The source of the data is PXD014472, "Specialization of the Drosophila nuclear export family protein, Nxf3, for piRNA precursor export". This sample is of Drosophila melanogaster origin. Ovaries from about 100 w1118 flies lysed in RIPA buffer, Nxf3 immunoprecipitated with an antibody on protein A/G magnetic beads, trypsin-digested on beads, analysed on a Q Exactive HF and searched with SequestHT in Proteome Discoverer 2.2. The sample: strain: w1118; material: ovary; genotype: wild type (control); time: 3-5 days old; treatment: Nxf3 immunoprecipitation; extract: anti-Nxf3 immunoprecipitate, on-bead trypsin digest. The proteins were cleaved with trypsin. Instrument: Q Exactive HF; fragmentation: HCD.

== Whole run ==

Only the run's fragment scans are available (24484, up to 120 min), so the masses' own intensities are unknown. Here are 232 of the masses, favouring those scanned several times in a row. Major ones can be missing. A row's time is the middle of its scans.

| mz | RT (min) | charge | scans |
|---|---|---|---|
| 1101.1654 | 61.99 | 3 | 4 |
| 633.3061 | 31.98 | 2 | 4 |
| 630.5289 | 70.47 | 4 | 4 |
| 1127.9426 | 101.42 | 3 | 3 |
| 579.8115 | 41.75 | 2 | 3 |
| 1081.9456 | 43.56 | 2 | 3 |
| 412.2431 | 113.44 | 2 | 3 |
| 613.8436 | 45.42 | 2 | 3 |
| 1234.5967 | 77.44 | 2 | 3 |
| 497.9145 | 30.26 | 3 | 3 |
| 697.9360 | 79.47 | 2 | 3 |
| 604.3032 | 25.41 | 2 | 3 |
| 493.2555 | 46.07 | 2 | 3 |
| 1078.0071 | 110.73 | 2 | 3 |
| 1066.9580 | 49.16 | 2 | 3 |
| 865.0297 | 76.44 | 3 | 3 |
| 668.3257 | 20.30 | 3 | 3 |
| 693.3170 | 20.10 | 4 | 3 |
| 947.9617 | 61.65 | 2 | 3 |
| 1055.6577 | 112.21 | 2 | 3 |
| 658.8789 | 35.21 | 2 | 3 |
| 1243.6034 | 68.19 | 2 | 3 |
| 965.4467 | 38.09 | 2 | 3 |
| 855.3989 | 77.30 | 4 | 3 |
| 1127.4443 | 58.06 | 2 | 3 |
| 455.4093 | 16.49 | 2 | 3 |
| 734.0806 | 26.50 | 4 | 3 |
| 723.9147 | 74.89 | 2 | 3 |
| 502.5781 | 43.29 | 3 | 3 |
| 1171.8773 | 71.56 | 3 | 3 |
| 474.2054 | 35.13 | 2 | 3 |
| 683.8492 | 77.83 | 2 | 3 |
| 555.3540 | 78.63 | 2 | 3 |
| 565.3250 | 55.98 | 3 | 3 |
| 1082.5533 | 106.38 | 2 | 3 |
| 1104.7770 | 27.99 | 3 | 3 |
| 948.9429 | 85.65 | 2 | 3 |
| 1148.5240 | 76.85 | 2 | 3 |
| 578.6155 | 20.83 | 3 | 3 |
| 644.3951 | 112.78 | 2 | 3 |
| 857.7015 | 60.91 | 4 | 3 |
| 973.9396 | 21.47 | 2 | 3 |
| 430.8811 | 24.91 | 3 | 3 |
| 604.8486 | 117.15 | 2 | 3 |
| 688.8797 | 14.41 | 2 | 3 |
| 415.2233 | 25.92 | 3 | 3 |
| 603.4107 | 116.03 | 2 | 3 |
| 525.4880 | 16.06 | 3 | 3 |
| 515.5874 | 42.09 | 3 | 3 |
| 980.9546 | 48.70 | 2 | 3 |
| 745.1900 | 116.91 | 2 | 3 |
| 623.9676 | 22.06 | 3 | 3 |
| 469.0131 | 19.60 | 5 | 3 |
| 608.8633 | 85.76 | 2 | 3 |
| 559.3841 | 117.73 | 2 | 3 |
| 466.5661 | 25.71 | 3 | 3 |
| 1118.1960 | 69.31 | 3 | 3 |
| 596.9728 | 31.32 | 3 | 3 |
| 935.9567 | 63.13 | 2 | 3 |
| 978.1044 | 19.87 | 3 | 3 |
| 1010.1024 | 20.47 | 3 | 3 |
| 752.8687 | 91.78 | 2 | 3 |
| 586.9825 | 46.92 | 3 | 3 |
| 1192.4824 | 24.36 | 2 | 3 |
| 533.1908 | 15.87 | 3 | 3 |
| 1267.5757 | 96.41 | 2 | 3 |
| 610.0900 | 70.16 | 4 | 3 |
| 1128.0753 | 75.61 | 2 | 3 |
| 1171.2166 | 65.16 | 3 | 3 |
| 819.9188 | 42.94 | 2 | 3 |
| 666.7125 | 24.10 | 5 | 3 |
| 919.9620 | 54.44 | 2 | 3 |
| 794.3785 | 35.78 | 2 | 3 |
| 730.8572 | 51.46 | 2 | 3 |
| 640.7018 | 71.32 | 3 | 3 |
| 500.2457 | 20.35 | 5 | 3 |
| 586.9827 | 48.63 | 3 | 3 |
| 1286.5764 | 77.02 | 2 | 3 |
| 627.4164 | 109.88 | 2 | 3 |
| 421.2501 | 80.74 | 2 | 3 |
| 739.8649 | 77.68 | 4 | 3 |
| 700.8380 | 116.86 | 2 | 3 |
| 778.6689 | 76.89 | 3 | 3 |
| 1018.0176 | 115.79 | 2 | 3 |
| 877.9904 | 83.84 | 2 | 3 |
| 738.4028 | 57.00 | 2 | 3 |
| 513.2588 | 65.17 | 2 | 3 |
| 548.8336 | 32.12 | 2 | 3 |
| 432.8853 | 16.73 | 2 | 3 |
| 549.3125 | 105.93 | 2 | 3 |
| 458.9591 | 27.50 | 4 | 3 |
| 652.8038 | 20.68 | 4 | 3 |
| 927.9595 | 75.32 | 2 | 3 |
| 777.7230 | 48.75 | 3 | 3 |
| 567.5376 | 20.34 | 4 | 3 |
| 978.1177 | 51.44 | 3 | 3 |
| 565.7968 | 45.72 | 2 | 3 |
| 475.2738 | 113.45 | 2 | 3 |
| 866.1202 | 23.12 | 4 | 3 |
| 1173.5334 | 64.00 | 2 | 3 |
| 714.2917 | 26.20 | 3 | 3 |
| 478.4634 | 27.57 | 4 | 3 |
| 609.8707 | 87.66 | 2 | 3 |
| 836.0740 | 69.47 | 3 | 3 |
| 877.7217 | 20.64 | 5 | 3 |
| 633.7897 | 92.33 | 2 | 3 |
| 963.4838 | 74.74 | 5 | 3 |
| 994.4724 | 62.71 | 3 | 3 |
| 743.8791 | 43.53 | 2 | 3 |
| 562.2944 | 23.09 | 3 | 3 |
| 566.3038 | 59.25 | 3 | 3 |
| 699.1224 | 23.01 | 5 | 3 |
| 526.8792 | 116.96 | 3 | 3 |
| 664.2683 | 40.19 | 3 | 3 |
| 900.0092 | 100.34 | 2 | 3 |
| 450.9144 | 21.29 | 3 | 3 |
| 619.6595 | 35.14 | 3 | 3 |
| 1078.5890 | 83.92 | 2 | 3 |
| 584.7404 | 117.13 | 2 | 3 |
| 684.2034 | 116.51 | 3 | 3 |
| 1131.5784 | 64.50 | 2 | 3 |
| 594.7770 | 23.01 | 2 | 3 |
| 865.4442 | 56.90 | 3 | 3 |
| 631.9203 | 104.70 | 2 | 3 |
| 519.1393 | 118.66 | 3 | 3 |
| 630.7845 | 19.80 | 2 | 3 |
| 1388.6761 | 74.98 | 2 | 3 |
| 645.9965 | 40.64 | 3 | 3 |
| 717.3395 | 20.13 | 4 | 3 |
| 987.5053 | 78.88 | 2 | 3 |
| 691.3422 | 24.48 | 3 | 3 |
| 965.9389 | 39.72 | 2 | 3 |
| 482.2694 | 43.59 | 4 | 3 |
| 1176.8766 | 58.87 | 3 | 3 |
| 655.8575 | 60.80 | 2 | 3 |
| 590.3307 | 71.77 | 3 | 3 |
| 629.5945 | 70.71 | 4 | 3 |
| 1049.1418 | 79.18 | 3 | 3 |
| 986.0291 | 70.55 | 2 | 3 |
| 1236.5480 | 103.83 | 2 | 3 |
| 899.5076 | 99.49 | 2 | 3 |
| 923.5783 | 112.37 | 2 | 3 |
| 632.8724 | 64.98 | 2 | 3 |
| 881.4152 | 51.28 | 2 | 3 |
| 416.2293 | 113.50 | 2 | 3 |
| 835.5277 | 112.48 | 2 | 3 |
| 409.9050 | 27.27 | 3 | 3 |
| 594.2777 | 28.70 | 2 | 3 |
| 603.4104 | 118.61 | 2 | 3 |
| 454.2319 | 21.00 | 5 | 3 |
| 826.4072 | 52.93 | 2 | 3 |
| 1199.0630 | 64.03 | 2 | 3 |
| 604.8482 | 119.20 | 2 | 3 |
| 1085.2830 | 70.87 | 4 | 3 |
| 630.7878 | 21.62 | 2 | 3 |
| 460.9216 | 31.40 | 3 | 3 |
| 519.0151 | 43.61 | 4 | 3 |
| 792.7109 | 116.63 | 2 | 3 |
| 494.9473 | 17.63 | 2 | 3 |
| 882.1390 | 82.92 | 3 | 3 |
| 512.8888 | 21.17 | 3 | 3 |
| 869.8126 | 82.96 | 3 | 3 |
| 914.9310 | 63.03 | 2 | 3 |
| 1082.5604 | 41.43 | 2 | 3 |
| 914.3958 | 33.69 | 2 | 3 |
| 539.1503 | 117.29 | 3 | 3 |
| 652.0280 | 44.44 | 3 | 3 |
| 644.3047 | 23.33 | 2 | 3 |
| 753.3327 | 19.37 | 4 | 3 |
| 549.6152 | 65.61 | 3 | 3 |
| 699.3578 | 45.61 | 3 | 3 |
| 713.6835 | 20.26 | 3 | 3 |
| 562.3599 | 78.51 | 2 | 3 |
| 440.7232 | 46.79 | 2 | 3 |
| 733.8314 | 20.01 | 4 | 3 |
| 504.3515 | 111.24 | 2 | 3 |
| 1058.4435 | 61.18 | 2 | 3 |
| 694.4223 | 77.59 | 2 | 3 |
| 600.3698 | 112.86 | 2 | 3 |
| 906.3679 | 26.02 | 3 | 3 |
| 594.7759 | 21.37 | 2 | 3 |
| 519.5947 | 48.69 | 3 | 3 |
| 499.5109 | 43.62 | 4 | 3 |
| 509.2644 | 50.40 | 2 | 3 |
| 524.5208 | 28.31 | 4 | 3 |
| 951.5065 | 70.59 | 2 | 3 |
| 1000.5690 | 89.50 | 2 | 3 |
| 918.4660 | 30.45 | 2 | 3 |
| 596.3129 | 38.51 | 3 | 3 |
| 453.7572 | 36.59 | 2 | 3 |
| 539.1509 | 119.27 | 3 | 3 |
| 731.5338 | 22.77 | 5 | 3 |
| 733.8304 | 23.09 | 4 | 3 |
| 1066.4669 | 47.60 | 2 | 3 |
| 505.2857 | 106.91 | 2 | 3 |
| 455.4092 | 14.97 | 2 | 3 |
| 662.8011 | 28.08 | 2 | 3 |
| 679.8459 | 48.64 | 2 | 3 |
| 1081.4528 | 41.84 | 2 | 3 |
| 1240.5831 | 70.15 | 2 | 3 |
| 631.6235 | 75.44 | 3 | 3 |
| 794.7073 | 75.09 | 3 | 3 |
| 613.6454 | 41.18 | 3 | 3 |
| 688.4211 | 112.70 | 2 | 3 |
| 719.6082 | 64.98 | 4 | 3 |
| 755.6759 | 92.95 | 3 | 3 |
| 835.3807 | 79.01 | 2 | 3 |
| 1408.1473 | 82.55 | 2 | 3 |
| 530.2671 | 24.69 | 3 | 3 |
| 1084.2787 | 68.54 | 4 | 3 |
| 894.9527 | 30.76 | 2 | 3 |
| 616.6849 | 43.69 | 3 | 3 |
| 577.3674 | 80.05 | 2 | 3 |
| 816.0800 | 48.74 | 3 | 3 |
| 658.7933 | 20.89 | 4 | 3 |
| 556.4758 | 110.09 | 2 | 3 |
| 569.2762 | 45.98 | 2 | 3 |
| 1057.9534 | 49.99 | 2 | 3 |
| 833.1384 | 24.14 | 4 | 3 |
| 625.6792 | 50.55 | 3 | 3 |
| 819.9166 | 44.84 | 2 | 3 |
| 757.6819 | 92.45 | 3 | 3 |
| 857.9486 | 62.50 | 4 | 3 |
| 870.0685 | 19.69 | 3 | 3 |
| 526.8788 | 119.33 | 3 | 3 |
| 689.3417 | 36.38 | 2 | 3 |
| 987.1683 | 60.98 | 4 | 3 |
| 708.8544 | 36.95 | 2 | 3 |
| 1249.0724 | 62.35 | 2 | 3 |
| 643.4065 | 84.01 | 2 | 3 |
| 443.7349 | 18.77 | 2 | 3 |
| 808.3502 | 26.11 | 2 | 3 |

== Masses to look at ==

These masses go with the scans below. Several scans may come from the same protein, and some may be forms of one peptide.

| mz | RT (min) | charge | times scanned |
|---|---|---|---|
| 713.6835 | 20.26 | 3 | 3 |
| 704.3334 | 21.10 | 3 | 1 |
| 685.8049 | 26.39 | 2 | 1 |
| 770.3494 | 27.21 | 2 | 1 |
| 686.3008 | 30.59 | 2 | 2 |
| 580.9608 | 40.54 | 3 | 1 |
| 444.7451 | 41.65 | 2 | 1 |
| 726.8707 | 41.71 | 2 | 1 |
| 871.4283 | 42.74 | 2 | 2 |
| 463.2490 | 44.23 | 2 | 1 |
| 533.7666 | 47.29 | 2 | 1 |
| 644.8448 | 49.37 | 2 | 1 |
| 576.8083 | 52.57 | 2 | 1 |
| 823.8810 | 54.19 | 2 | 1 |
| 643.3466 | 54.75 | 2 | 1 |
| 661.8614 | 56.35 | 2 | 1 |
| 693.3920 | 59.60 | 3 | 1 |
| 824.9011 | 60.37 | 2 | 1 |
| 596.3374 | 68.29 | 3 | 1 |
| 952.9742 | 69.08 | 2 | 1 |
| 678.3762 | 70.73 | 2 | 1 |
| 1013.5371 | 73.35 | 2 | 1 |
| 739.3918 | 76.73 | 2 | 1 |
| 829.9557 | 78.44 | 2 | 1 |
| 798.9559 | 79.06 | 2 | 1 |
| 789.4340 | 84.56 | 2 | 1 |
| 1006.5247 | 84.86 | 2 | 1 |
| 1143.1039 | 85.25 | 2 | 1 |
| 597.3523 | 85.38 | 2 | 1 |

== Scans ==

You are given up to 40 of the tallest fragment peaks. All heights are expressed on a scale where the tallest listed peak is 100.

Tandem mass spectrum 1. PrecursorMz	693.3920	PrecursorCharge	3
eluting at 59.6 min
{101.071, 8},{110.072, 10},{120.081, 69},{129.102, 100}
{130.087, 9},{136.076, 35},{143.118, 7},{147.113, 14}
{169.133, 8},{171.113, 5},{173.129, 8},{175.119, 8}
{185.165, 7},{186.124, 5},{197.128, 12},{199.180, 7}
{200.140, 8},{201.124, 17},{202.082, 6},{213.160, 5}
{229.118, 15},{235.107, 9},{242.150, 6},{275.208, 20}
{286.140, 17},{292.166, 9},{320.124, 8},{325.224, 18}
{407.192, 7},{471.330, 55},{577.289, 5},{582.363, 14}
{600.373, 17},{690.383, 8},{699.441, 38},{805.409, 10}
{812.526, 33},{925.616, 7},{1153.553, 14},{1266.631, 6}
Ranked matches:
1) YKDLGIDFSNLLVEPVKK | near certain
Fragment ions:
129.102,y1-H2O
120.081,imm(F)
471.330,y4
699.441,y6
136.076,imm(Y)
812.526,y7
275.208,y2
325.224,int(PVK)
201.124,int(DL-CO)
286.140,int(DLG)
600.373,y5
229.118,int(DL)
1153.553,b10
582.363,y5-H2O
147.113,y1
197.128,int(PV)
805.409,b7
235.107,int(FS)
130.087,y1-NH3
292.166,b2
169.133,int(PV-CO)
690.383,b6
185.165,int(LV-CO)
143.118,int(LG-CO)
407.192,b3
925.616,y8
1266.631,b11
202.082,int(SN)
213.160,int(LV)
171.113,int(LG)

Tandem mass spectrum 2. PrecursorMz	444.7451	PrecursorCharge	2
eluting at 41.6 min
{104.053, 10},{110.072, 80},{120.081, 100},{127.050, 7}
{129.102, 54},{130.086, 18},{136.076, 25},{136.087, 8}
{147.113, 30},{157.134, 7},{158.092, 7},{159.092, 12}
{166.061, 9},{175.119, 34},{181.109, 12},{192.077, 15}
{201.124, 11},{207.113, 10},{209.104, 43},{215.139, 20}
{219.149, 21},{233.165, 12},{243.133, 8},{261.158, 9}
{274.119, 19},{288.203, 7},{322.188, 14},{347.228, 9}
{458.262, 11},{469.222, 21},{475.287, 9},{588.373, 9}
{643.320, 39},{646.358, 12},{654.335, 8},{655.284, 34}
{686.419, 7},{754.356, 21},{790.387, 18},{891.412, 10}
Ranked matches:
1) LEWALEK | very likely
Fragment ions:
129.102,y1-H2O
147.113,y1
215.139,a2
130.086,y1-NH3
159.092,imm(W)
646.358,y5
243.133,b2

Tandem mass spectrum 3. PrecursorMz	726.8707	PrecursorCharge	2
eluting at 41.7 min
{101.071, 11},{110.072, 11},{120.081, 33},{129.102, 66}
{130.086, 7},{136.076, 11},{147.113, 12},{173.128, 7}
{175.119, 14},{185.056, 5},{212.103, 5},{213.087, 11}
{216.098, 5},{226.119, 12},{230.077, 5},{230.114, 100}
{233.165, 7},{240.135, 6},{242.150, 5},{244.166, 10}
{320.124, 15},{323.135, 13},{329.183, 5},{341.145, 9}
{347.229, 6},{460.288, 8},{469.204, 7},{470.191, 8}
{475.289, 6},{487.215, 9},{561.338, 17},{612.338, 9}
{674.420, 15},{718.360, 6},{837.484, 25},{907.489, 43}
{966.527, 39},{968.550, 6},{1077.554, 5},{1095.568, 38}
Ranked matches:
1) DNKEEYLTALTR | near certain
Fragment ions:
966.527,y8
1095.568,y9
837.484,y7
561.338,y5
674.420,y6
175.119,y1
136.076,imm(Y)
487.215,b4
612.338,y10^2+
341.145,b3-NH3
460.288,y4
470.191,b4-NH3
469.204,b4-H2O
718.360,prec-NH3^2+
1077.554,y9-H2O
230.077,b2

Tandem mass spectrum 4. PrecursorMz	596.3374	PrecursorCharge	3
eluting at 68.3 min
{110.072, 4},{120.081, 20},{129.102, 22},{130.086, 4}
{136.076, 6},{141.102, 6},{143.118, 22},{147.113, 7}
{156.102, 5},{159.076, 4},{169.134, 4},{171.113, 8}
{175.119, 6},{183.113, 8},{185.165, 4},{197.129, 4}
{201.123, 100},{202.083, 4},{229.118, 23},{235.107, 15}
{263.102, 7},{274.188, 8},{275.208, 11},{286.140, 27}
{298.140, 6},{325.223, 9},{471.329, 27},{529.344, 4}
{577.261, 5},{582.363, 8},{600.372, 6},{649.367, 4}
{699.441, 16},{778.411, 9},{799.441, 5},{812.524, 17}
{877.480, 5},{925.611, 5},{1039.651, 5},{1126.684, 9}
Compared with scan 1, the neutral mass is about 291.16 Da lighter. The peaks in common include that scan's y1, y2, y4, y5, y6, y7 and y8.
Ranked matches:
1) DLGIDFSNLLVEPVKK | near certain
Fragment ions:
201.123,a2
471.329,y4
286.140,b3
229.118,b2
143.118,int(LG-CO)
129.102,y1-H2O
120.081,imm(F)
812.524,y7
699.441,y6
235.107,int(FS)
275.208,y2
325.223,int(PVK)
1126.684,y10
171.113,int(LG)
582.363,y5-H2O
263.102,int(DF)
147.113,y1
600.372,y5
925.611,y8
1039.651,y9
202.083,int(SN)
197.129,int(PV)
130.086,y1-NH3
169.134,int(PV-CO)

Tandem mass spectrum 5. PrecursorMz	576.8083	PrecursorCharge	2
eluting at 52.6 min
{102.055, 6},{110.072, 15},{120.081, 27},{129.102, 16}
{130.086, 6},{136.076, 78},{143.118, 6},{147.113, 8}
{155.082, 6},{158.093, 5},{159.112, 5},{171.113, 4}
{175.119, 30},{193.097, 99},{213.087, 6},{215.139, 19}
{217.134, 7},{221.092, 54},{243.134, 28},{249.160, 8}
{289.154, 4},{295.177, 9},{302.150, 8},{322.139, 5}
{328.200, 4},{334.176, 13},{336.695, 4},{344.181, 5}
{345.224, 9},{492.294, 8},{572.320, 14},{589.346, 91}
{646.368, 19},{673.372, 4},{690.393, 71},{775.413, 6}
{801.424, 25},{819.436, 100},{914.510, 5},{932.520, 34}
Ranked matches:
1) GYIETPFGLR | near certain
Fragment ions:
819.436,y7
193.097,a2
589.346,y5
136.076,imm(Y)
690.393,y6
221.092,b2
932.520,y8
175.119,y1
243.134,int(IE)
120.081,imm(F)
801.424,y7-H2O
215.139,int(IE-CO)
572.320,y5-NH3
334.176,b3
295.177,y5^2+
345.224,y3
492.294,y4
302.150,int(PFG)
143.118,int(GL-CO)
102.055,imm(E)
344.181,int(IET)
914.510,y8-H2O
158.093,y1-NH3
328.200,y3-NH3
336.695,y6-H2O^2+
673.372,y6-NH3
171.113,int(GL)

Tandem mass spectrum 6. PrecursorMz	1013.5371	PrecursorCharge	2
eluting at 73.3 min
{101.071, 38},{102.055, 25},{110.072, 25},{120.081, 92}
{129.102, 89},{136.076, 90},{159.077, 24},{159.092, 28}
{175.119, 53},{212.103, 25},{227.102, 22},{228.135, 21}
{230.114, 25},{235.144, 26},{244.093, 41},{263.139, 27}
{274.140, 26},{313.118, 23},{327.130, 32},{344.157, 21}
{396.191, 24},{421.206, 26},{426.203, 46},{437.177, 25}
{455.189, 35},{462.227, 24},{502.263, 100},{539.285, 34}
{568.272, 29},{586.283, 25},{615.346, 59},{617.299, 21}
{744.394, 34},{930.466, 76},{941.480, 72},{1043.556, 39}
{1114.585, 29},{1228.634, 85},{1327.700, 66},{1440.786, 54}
Ranked matches:
1) ENTQLLVNAIWELPTER | near certain
Fragment ions:
502.263,y4
1228.634,y10
930.466,y7
1327.700,y11
615.346,y5
1440.786,y12
175.119,y1
244.093,b2
1043.556,y8
101.071,imm(Q)
455.189,b4-H2O
744.394,y6
327.130,b3-H2O
1114.585,y9
568.272,b5-H2O
159.092,imm(W)
230.114,int(TQ)
586.283,b5
102.055,a1
212.103,int(TQ-H2O)
344.157,int(NTQ)

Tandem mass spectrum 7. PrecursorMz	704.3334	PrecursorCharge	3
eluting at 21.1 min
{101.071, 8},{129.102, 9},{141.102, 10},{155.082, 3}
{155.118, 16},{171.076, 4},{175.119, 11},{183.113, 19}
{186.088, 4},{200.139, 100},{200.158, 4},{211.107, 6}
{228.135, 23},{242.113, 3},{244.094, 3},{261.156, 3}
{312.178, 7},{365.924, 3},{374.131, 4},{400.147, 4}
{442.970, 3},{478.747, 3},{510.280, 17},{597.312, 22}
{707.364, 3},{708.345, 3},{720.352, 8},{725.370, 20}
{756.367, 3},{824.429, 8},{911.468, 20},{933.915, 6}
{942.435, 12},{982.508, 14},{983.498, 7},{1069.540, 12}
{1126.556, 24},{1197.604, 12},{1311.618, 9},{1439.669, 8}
Ranked matches:
1) NISGNDAGANAGSASVQSPTHR | near certain
Fragment ions:
200.139,a2
1126.556,y11
228.135,b2
597.312,y5
725.370,y6
911.468,y8
510.280,y4
982.508,y9
1069.540,y10
942.435,y20^2+
1197.604,y12
175.119,y1
101.071,imm(Q)
720.352,y15^2+
312.178,y2
933.915,y20-NH3^2+
211.107,b2-NH3
374.131,int(SGND)
186.088,int(AN)
708.345,y6-NH3
244.094,int(DAG)
707.364,y6-H2O

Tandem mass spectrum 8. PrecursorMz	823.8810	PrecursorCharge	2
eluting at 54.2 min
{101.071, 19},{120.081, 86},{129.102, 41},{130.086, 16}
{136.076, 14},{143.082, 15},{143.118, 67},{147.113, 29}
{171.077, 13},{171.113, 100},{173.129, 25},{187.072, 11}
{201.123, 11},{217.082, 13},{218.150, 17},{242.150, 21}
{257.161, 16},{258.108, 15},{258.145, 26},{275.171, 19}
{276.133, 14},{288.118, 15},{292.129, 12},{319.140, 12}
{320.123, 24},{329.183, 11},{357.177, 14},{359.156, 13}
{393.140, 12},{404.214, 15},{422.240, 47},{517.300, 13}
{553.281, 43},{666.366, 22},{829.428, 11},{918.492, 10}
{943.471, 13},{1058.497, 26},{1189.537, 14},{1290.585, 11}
Ranked matches:
1) VAADTMDNYLMFQK | near certain
Fragment ions:
171.113,b2
120.081,imm(F)
143.118,a2
422.240,y3
553.281,y4
129.102,y1-H2O
147.113,y1
1058.497,y8
258.145,y2-NH3
666.366,y5
242.150,b3
101.071,imm(Q)
275.171,y2
130.086,y1-NH3
257.161,y2-H2O
143.082,int(AA)
258.108,int(AAD)
288.118,int(ADT)
1189.537,y9
276.133,int(FQ)
136.076,imm(Y)
357.177,b4
943.471,y7
217.082,int(DT)
359.156,int(AADT)
393.140,int(DNY)
829.428,y6
1290.585,y10
329.183,a4
187.072,int(AD)

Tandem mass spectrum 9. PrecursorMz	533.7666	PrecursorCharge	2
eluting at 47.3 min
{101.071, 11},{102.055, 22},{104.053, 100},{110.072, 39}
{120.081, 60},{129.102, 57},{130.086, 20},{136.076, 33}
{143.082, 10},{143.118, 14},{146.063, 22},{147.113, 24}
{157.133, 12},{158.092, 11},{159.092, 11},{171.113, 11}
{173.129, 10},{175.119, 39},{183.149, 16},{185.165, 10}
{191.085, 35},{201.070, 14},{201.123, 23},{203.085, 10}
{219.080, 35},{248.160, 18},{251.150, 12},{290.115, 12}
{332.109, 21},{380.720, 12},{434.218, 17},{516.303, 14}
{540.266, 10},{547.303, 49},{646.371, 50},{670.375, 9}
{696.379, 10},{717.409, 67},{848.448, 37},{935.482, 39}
Ranked matches:
1) MSMAVLQMR | near certain
Fragment ions:
104.053,imm(M)
717.409,y6
646.371,y5
547.303,y4
175.119,y1
935.482,y8
848.448,y7
219.080,b2
191.085,a2
332.109,b3-H2O
434.218,y3
201.070,b2-H2O
143.118,int(AV-CO)
290.115,int(SMA)
101.071,imm(Q)
171.113,int(AV)
158.092,y1-NH3
203.085,int(MA)

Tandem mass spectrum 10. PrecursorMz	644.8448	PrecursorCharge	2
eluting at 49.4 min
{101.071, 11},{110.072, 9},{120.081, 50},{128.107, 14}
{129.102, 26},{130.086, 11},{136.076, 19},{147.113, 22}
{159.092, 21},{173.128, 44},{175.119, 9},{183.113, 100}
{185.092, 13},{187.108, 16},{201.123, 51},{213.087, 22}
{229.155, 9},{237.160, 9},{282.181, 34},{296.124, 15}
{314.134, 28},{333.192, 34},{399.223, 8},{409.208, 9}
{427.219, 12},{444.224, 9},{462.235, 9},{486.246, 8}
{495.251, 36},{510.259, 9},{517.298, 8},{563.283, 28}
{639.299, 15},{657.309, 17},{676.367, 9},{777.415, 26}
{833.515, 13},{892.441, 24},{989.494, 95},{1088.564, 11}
Ranked matches: no peptide assigned

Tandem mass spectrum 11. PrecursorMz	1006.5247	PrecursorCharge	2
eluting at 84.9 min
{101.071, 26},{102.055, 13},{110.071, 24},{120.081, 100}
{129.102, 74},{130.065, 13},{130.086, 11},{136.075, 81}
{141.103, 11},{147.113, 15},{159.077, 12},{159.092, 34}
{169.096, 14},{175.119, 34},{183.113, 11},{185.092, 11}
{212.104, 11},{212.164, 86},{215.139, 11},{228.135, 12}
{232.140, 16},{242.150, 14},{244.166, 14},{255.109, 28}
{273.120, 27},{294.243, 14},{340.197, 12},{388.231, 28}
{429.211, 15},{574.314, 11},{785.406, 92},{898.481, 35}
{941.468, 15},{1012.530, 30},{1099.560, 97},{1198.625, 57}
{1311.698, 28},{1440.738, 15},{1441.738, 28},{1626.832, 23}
Ranked matches:
1) GNTLWELVSNLPNWGVGR | near certain
Fragment ions:
1099.560,y10
785.406,y7
1198.625,y11
898.481,y8
159.092,imm(W)
175.119,y1
1012.530,y9
388.231,y4
1311.698,y12
255.109,b3-H2O
273.120,b3
1626.832,y14
232.140,y2
1440.738,y13
429.211,int(LWE)
102.055,imm(E)
228.135,int(NL)
574.314,y5
212.104,int(PN)
215.139,int(TL)

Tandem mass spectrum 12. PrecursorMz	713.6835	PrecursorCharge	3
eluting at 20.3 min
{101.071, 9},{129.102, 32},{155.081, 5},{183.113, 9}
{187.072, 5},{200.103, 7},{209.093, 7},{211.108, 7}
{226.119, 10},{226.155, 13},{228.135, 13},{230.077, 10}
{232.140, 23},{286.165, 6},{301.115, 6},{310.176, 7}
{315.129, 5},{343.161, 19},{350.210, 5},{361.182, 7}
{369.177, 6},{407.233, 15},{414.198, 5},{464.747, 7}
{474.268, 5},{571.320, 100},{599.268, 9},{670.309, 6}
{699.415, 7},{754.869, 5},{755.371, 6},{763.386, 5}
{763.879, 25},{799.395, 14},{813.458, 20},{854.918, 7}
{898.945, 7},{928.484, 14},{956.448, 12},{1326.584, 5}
Ranked matches: no peptide assigned

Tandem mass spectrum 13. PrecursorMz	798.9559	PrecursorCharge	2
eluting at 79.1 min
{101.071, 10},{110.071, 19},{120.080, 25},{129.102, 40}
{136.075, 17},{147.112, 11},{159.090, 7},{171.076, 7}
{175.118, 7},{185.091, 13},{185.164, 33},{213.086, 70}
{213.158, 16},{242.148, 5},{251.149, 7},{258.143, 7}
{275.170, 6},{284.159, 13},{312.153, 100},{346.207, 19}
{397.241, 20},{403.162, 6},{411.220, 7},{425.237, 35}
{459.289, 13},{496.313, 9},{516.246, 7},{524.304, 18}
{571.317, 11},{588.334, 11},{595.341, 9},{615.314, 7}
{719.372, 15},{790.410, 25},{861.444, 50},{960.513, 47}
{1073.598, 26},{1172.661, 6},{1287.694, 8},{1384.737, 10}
Ranked matches:
1) VLPDVIVAAMEIAQK | near certain
Fragment ions:
312.153,int(PDV)
213.086,int(PD)
861.444,y8
960.513,y9
129.102,y1-H2O
425.237,b4
185.164,a2
1073.598,y10
790.410,y7
397.241,a4
346.207,y3
524.304,b5
213.158,b2
719.372,y6
459.289,y4
185.091,int(PD-CO)
147.112,y1
588.334,y5
101.071,imm(Q)
1384.737,y13
496.313,a5
595.341,int(PDVIVA)
1287.694,y12
258.143,y2-NH3
403.162,int(AAME)
1172.661,y11
275.170,y2
242.148,int(VAA)

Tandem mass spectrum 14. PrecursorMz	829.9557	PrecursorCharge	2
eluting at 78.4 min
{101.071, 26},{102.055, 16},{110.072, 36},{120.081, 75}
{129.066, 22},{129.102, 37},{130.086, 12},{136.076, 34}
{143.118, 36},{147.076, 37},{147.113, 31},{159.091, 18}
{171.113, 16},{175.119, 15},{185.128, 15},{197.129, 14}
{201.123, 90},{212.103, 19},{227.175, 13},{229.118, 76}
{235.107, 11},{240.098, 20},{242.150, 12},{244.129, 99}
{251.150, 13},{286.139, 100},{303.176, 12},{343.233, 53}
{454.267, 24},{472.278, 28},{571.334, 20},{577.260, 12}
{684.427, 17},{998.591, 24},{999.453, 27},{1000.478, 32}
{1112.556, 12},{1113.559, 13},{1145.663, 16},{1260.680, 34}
Compared with scan 4, this peptide measures about 128.09 Da lighter. Shared peaks include that scan's b2, b3 and y1. Shifted by that mass: that scan's y4 to 343.233 (y3 here), y5 to 472.278 (y4 here), y7 to 684.427 (y6 here), y10 to 998.591 (y9 here).
Ranked matches:
1) DLGIDFSNLLVEPVK | near certain
Fragment ions:
286.139,b3
201.123,a2
229.118,b2
120.081,imm(F)
343.233,y3
129.102,y1-H2O
143.118,int(LG-CO)
1260.680,y11
147.113,y1
472.278,y4
454.267,y4-H2O
998.591,y9
684.427,y6
171.113,int(LG)
1145.663,y10
102.055,imm(E)
197.129,int(PV)
227.175,int(LL)
130.086,y1-NH3
235.107,int(FS)

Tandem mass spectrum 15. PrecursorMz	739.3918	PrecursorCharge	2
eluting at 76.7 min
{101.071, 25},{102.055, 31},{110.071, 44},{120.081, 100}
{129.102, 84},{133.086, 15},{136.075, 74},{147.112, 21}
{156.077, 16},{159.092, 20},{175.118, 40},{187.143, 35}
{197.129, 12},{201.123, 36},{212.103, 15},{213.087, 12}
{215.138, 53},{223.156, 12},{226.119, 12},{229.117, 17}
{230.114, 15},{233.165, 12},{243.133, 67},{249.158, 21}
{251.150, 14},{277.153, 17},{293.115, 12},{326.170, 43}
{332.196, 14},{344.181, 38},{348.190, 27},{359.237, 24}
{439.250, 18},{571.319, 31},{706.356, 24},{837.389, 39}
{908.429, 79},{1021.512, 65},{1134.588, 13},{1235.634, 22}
Ranked matches:
1) LETIIAMTMDALR | near certain
Fragment ions:
908.429,y8
243.133,b2
1021.512,y9
215.138,a2
326.170,b3-H2O
175.118,y1
837.389,y7
344.181,b3
102.055,imm(E)
359.237,y3
706.356,y6
1235.634,y11
439.250,b4-H2O
1134.588,y10

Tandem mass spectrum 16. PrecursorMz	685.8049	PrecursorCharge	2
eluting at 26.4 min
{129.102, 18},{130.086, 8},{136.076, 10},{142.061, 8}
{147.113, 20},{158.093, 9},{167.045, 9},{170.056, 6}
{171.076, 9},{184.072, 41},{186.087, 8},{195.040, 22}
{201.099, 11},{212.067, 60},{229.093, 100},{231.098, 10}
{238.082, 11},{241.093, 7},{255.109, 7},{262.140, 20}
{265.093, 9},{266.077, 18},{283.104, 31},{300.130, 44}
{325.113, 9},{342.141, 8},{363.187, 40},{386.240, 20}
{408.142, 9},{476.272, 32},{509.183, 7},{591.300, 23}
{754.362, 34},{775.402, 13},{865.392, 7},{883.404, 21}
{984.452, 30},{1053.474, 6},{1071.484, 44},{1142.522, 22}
Ranked matches:
1) NNASTEYDLTDK | near certain
Fragment ions:
229.093,b2
212.067,b2-NH3
300.130,b3
1071.484,y9
363.187,y3
754.362,y6
476.272,y4
283.104,b3-NH3
984.452,y8
591.300,y5
1142.522,y10
883.404,y7
262.140,y2
147.113,y1
129.102,y1-H2O
201.099,a2
231.098,int(TE)
136.076,imm(Y)
408.142,int(EYD)
158.093,int(NA-CO)
130.086,y1-NH3
186.087,int(NA)
865.392,y7-H2O
1053.474,y9-H2O

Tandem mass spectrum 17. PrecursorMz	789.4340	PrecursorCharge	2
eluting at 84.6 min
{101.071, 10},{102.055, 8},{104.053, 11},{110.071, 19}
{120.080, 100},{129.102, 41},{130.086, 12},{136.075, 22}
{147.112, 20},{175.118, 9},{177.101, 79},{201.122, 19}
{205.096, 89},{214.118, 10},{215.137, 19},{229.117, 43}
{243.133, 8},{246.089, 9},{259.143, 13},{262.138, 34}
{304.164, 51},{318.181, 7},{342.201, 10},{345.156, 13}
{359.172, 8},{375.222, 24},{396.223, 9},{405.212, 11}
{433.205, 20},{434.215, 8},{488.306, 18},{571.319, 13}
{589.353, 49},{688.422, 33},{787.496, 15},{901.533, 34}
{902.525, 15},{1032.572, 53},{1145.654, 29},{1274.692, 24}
Ranked matches:
1) GFVELMNVVTLLDK | near certain
Fragment ions:
120.080,imm(F)
205.096,b2
177.101,a2
1032.572,y9
304.164,b3
589.353,y5
229.117,int(VE)
129.102,y1-H2O
901.533,y8
262.138,y2
688.422,y6
1145.654,y10
375.222,y3
1274.692,y11
147.112,y1
433.205,b4
215.137,int(TL)
201.122,int(VT)
488.306,y4
787.496,y7
345.156,int(MNV)
130.086,y1-NH3
104.053,imm(M)
405.212,a4
342.201,int(VEL)
214.118,int(NV)
246.089,int(MN)
102.055,imm(E)
243.133,int(EL)
359.172,int(LMN)

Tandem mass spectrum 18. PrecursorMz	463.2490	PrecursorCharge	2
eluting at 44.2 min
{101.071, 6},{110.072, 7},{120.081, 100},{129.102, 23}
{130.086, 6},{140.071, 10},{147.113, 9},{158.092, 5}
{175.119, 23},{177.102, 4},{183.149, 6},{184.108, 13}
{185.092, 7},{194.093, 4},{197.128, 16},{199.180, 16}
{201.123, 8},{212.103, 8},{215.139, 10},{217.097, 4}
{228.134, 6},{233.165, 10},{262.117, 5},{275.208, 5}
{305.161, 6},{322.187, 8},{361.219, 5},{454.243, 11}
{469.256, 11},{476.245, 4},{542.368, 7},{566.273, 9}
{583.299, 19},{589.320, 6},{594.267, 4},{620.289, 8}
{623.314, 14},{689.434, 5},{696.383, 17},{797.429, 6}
Ranked matches:
1) QTLNFFR | near certain
Fragment ions:
120.081,imm(F)
175.119,y1
583.299,y4
696.383,y5
197.128,int(TL-H2O)
469.256,y3
454.243,prec-H2O^2+
215.139,int(TL)
566.273,y4-NH3
212.103,b2-H2O
322.187,y2
797.429,y6
228.134,int(LN)
305.161,y2-NH3
101.071,a1
262.117,int(NF)
158.092,y1-NH3

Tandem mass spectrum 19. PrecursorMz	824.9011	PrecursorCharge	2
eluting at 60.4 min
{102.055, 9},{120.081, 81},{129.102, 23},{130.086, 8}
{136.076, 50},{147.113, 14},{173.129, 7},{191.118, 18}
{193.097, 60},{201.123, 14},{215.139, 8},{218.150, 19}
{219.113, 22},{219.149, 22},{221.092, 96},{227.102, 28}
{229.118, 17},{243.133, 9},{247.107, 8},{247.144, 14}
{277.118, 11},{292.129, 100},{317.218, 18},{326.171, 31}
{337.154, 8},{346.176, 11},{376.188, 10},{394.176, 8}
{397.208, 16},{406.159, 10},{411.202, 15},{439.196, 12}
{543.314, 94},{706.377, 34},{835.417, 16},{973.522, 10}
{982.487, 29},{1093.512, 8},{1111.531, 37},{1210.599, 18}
Ranked matches:
1) GYAFVEFEYPEVAK | near certain
Fragment ions:
292.129,b3
221.092,b2
543.314,y5
120.081,imm(F)
193.097,a2
136.076,imm(Y)
1111.531,y9
706.377,y6
326.171,int(PEV)
982.487,y8
227.102,int(PE)
129.102,y1-H2O
219.149,int(FV-CO)
219.113,int(AF)
218.150,y2
1210.599,y10
191.118,int(AF-CO)
317.218,y3
229.118,int(VE)
397.208,int(PEVA)
835.417,y7
411.202,a4
201.123,y2-NH3
247.144,int(FV)
147.113,y1
439.196,b4
277.118,int(EF)
406.159,int(EFE)
376.188,int(FVE)
102.055,imm(E)
1093.512,y9-H2O
130.086,y1-NH3

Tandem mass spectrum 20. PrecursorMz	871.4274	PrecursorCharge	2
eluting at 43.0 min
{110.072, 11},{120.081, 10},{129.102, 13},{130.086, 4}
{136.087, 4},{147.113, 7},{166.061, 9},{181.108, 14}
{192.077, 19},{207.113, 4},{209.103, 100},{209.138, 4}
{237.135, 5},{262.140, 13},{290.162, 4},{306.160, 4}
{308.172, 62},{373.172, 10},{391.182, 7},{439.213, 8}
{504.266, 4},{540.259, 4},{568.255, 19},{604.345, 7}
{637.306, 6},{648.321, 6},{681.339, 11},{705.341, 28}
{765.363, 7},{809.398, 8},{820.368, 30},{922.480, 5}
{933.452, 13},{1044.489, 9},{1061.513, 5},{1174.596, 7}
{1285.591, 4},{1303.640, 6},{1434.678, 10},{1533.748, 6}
Ranked matches:
1) AHVMEIQLN(+0.98)GGSIEDK | near certain
Fragment ions:
209.103,b2
308.172,b3
820.368,y8
705.341,y7
568.255,b5
181.108,a2
262.140,y2
933.452,y9
129.102,y1-H2O
110.072,imm(H)
681.339,b6
1434.678,y13
373.172,y3-H2O
1044.489,y10-NH3
439.213,b4
809.398,b7
391.182,y3
147.113,y1
1174.596,y11
1533.748,y14
648.321,y6
1303.640,y12
1061.513,y10
237.135,int(HV)
922.480,b8
130.086,y1-NH3
290.162,b3-H2O
209.138,int(HV-CO)
504.266,y4
540.259,a5

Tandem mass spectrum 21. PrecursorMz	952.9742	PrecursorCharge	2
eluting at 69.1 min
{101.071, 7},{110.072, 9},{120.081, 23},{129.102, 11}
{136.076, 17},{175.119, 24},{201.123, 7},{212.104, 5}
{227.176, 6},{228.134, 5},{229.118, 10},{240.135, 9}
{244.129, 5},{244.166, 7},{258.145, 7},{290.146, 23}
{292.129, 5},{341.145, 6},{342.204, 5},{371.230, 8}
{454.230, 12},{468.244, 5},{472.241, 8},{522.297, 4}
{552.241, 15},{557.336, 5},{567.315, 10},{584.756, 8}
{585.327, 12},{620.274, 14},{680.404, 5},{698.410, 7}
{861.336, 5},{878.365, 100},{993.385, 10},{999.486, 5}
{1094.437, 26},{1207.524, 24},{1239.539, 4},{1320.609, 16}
Ranked matches:
1) LDVGSLLITDPNDFDDR | very likely
Fragment ions:
878.365,y7
1094.437,y9
175.119,y1
1207.524,y10
290.146,y2
120.081,imm(F)
1320.609,y11
552.241,y4
454.230,b5-H2O
585.327,b6
993.385,y8
229.118,b2
567.315,b6-H2O
240.135,int(GSL-H2O)
371.230,int(GSLL)
472.241,b5
698.410,b7
201.123,a2
258.145,int(GSL)
227.176,int(LL)
212.104,int(PN)
680.404,b7-H2O
244.129,int(VGS)
861.336,y7-NH3

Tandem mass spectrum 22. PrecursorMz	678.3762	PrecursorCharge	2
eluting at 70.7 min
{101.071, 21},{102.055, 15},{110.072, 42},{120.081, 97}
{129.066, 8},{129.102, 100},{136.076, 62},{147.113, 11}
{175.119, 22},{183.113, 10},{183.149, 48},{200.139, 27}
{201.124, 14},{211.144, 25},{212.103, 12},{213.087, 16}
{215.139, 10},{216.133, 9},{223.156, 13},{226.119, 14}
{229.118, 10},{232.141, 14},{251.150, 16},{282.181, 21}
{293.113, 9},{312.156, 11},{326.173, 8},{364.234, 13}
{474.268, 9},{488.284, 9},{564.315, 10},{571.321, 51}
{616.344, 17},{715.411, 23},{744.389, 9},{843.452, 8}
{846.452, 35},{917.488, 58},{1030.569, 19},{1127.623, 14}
Ranked matches:
1) IDPLAMVQAIER | near certain
Fragment ions:
917.488,y8
846.452,y7
715.411,y6
175.119,y1
101.071,imm(Q)
282.181,int(PLA)
1030.569,y9
616.344,y5
102.055,imm(E)
201.124,a2
1127.623,y10
564.315,y10^2+
229.118,b2
488.284,y4
326.173,b3

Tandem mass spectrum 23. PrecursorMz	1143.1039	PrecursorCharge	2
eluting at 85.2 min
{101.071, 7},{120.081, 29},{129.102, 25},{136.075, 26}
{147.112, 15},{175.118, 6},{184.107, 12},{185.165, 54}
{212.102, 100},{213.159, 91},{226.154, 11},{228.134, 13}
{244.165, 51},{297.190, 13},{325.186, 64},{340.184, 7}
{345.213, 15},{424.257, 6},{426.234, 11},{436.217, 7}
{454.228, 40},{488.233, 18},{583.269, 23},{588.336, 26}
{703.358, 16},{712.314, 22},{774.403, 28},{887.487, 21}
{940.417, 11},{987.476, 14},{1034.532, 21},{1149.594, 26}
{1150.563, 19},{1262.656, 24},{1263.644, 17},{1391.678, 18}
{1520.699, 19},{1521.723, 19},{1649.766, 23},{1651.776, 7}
Ranked matches:
1) VIVPNIEEELDFLADATATPK | near certain
Fragment ions:
212.102,int(PN)
213.159,b2
325.186,int(PNI)
185.165,a2
244.165,y2
454.228,int(PNIE)
120.081,imm(F)
774.403,y8
1149.594,y11
588.336,y6
129.102,y1-H2O
1262.656,y12
1649.766,y15
583.269,int(PNIEE)
712.314,int(PNIEEE)
887.487,y9
1034.532,y10
1391.678,y13
703.358,y7
147.112,y1
345.213,y3
987.476,y18^2+
228.134,int(NI)
184.107,int(PN-CO)
226.154,y2-H2O
424.257,int(IVPN)

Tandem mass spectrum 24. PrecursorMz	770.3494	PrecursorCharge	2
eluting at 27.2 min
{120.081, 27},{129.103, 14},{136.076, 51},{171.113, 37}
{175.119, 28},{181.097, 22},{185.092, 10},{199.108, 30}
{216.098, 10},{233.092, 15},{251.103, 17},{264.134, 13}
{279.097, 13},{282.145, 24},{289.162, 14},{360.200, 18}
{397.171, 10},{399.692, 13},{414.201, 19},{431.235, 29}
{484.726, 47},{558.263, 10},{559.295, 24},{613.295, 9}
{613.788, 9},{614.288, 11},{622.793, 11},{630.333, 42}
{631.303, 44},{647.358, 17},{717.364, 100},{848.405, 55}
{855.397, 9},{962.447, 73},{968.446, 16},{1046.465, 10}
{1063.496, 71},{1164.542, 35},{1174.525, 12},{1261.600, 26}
Ranked matches:
1) YDPTTNMSAQAANR | near certain
Fragment ions:
717.364,y7
962.447,y9
1063.496,y10
848.405,y8
136.076,imm(Y)
631.303,y12^2+
630.333,y6
171.113,int(PT-CO)
1164.542,y11
199.108,int(PT)
431.235,y4
175.119,y1
1261.600,y12
559.295,y5
181.097,int(PT-H2O)
414.201,int(PTTN)
360.200,y3
251.103,a2
289.162,y2
279.097,b2
622.793,y12-NH3^2+
216.098,int(TN)
1046.465,y10-NH3

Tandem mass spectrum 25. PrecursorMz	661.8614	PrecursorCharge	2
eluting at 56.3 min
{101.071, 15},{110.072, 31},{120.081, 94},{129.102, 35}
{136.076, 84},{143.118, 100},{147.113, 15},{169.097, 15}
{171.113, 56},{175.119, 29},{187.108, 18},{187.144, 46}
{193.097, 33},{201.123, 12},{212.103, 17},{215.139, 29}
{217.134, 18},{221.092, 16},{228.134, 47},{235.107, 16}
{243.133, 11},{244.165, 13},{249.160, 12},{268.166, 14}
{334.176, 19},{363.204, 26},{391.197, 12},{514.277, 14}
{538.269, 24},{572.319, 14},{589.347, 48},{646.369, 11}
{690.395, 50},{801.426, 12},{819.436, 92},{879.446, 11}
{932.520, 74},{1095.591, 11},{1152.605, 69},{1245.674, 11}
Compared with scan 5, the neutral mass is about 170.11 Da heavier. Recurring here: that scan's y1, y5, y6, y7 and y8. Shifted by that mass: scan 5's b2 to 391.197 (b4 here).
Ranked matches:
1) AVGYIETPFGLR | near certain
Fragment ions:
143.118,a2
120.081,imm(F)
819.436,y7
136.076,imm(Y)
932.520,y8
1152.605,y10
171.113,b2
690.395,y6
589.347,y5
228.134,b3
193.097,int(GY-CO)
215.139,int(IE-CO)
175.119,y1
363.204,a4
334.176,int(GYI)
221.092,int(GY)
572.319,y5-NH3
801.426,y7-H2O
391.197,b4
243.133,int(IE)
1095.591,y9

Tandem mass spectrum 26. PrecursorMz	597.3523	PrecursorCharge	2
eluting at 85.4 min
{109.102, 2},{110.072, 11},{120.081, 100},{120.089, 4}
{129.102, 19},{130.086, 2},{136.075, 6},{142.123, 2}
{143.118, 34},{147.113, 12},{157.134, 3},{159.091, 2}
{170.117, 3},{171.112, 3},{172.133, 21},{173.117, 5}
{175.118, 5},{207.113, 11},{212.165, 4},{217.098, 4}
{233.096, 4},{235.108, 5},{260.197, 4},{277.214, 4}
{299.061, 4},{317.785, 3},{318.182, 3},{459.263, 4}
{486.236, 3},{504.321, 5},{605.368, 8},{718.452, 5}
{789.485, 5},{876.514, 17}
Ranked matches:
1) GLFSALTMLLK | near certain
Fragment ions:
120.081,imm(F)
143.118,a2
129.102,y1-H2O
876.514,y8
147.113,y1
207.113,int(FS-CO)
605.368,y5
789.485,y7
235.108,int(FS)
504.321,y4
718.452,y6
260.197,y2
459.263,int(LTML)
233.096,int(TM)
217.098,int(FS-H2O)
318.182,b3
171.112,b2
130.086,y1-NH3

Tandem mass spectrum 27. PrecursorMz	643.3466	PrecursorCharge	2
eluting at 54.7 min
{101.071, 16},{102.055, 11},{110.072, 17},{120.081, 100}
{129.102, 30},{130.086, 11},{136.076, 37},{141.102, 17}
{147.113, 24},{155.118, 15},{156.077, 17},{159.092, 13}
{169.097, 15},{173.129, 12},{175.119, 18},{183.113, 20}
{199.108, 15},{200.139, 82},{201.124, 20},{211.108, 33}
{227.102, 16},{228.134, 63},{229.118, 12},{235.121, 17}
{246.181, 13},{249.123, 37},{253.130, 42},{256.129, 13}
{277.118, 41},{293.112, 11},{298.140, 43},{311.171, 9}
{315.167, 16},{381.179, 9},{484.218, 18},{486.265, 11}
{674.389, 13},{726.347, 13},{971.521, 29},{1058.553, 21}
Ranked matches:
1) NLSPAEWIEVK | near certain
Fragment ions:
200.139,a2
228.134,b2
298.140,b3-NH3
211.108,b2-NH3
129.102,y1-H2O
971.521,y8
147.113,y1
1058.553,y9
484.218,int(PAEW)
315.167,b3
246.181,y2
159.092,imm(W)
256.129,int(SPA)
674.389,y5
726.347,int(PAEWIE)
102.055,imm(E)
130.086,y1-NH3
486.265,y8^2+

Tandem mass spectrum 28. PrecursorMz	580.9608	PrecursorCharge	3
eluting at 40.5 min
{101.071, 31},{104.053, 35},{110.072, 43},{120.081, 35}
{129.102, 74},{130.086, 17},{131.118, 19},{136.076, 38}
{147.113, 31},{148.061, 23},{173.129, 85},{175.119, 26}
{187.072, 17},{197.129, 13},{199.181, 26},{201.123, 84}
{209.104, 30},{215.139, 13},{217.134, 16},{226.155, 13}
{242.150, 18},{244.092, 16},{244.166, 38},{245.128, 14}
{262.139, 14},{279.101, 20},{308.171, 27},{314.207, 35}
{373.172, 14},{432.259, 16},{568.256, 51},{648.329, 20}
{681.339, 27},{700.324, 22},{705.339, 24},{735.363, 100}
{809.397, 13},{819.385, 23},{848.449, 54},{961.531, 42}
Relative to scan 20, the neutral mass is about 0.98 Da lighter. Shared peaks include scan 20's b2, b3, b5, b6, b7, y1, y2 and y7. Moved by the same mass: scan 20's y8 to 819.385.
Ranked matches:
1) AHVMEIQLNGGSIEDK | near certain
Fragment ions:
129.102,y1-H2O
568.256,b5
110.072,imm(H)
104.053,imm(M)
101.071,imm(Q)
147.113,y1
209.104,b2
308.171,b3
681.339,b6
705.339,y7
819.385,y8
130.086,y1-NH3
262.139,y2
373.172,y3-H2O
809.397,b7

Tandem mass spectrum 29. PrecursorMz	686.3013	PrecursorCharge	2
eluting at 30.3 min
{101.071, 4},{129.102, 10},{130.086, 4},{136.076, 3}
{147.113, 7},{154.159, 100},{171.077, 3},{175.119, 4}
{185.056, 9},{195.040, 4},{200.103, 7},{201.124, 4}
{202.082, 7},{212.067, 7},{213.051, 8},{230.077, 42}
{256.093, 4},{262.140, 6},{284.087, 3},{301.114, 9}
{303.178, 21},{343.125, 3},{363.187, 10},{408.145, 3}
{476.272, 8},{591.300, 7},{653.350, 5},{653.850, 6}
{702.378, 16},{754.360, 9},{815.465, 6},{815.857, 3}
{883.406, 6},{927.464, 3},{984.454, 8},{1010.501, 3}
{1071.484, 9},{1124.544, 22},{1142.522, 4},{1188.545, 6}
Compared with scan 16, the neutral mass is about 0.99 Da heavier. Recurring here: that scan's y3, y4, y5, y6, y7, y8, y9 and y10. Shifted by that mass: that scan's b3 to 301.114.
Ranked matches:
1) NN(+0.98)ASTEYDLTDK | likely
2) N(+0.98)NASTEYDLTDK | long shot
Fragment ions, assuming the first:
230.077,b2
363.187,y3
129.102,y1-H2O
754.360,y6
1071.484,y9
301.114,b3
984.454,y8
476.272,y4
213.051,b2-NH3
212.067,b2-H2O
202.082,a2
591.300,y5
147.113,y1
883.406,y7
262.140,y2
1142.522,y10
130.086,y1-NH3
136.076,imm(Y)
284.087,b3-NH3

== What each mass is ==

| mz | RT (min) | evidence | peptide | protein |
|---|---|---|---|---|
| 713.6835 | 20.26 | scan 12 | no label | - |
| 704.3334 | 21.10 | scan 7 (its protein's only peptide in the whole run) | NISGNDAGANAGSASVQSPTHR | par-1 (rests on one peptide) |
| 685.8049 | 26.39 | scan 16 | NNASTEYDLTDK | RpL3 |
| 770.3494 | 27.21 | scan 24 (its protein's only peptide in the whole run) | YDPTTNMSAQAANR | RIOK1 (rests on one peptide) |
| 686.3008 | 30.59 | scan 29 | NN(+0.98)ASTEYDLTDK (site uncertain) | RpL3 |
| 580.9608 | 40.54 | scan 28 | AHVMEIQLNGGSIEDK | RpL3 |
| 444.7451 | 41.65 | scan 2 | LEWALEK | Prp6 |
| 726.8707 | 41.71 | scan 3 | DNKEEYLTALTR | Ribosome biogenesis regulatory protein (Q8MR24) |
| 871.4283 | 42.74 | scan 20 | AHVMEIQLN(+0.98)GGSIEDK | RpL3 |
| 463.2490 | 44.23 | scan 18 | QTLNFFR | FI03269p (B7FNI7) |
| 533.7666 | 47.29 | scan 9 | MSMAVLQMR | Nup160 |
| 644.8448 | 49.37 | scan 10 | no label | - |
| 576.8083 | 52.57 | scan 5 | GYIETPFGLR | RpL3 |
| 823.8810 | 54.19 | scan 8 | VAADTMDNYLMFQK | FI03269p (B7FNI7) |
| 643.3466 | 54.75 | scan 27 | NLSPAEWIEVK | Nup160 |
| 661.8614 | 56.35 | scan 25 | AVGYIETPFGLR | RpL3 |
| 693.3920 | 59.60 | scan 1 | YKDLGIDFSNLLVEPVKK | FI03269p (B7FNI7) |
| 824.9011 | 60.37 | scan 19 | GYAFVEFEYPEVAK | FI03269p (B7FNI7) |
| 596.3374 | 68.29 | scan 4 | DLGIDFSNLLVEPVKK | FI03269p (B7FNI7) |
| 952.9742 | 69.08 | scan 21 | LDVGSLLITDPNDFDDR | Ribosome biogenesis regulatory protein (Q8MR24) |
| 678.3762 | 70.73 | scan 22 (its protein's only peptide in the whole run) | IDPLAMVQAIER | E3 ubiquitin-protein ligase (F6M9W0) (rests on one peptide) |
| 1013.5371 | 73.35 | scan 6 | ENTQLLVNAIWELPTER | Ribosome biogenesis regulatory protein (Q8MR24) |
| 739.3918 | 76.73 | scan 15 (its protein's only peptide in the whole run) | LETIIAMTMDALR | MetRS-m (rests on one peptide) |
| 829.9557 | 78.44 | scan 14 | DLGIDFSNLLVEPVK | FI03269p (B7FNI7) |
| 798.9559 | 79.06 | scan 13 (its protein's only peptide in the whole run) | VLPDVIVAAMEIAQK | Nup93-2 (rests on one peptide) |
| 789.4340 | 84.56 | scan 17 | GFVELMNVVTLLDK | Nup160 |
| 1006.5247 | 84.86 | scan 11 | GNTLWELVSNLPNWGVGR | mRpS34 |
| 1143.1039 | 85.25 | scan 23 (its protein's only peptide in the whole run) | VIVPNIEEELDFLADATATPK | Uncharacterized protein, isoform C (Q9VWA0) (rests on one peptide) |
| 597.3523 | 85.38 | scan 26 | GLFSALTMLLK | Nup160 |

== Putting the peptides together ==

- Scans 1, 4, 8, 14, 18 and 19: 6 peptides of FI03269p (CG6937-RA, B7FNI7). These scans cover residues 118-145, 157-163 and 219-236 of its 381 residues.
- Scans 3, 6 and 21: 3 peptides of Ribosome biogenesis regulatory protein (CG32409, Q8MR24). These scans cover residues 43-59 and 63-91 of its 361 residues.
- Scans 5, 16, 20, 25, 28 and 29: 4 peptides of Large ribosomal subunit protein uL3 (RpL3, O16797). These scans cover residues 89-100, 178-193 and 301-312 of its 416 residues.
- Scans 9, 17, 26 and 27: 4 peptides of Nuclear pore complex protein Nup160 homolog (Nup160, Q9VKJ3). These scans cover residues 19-29, 557-570, 783-793 and 1396-1404 of its 1411 residues.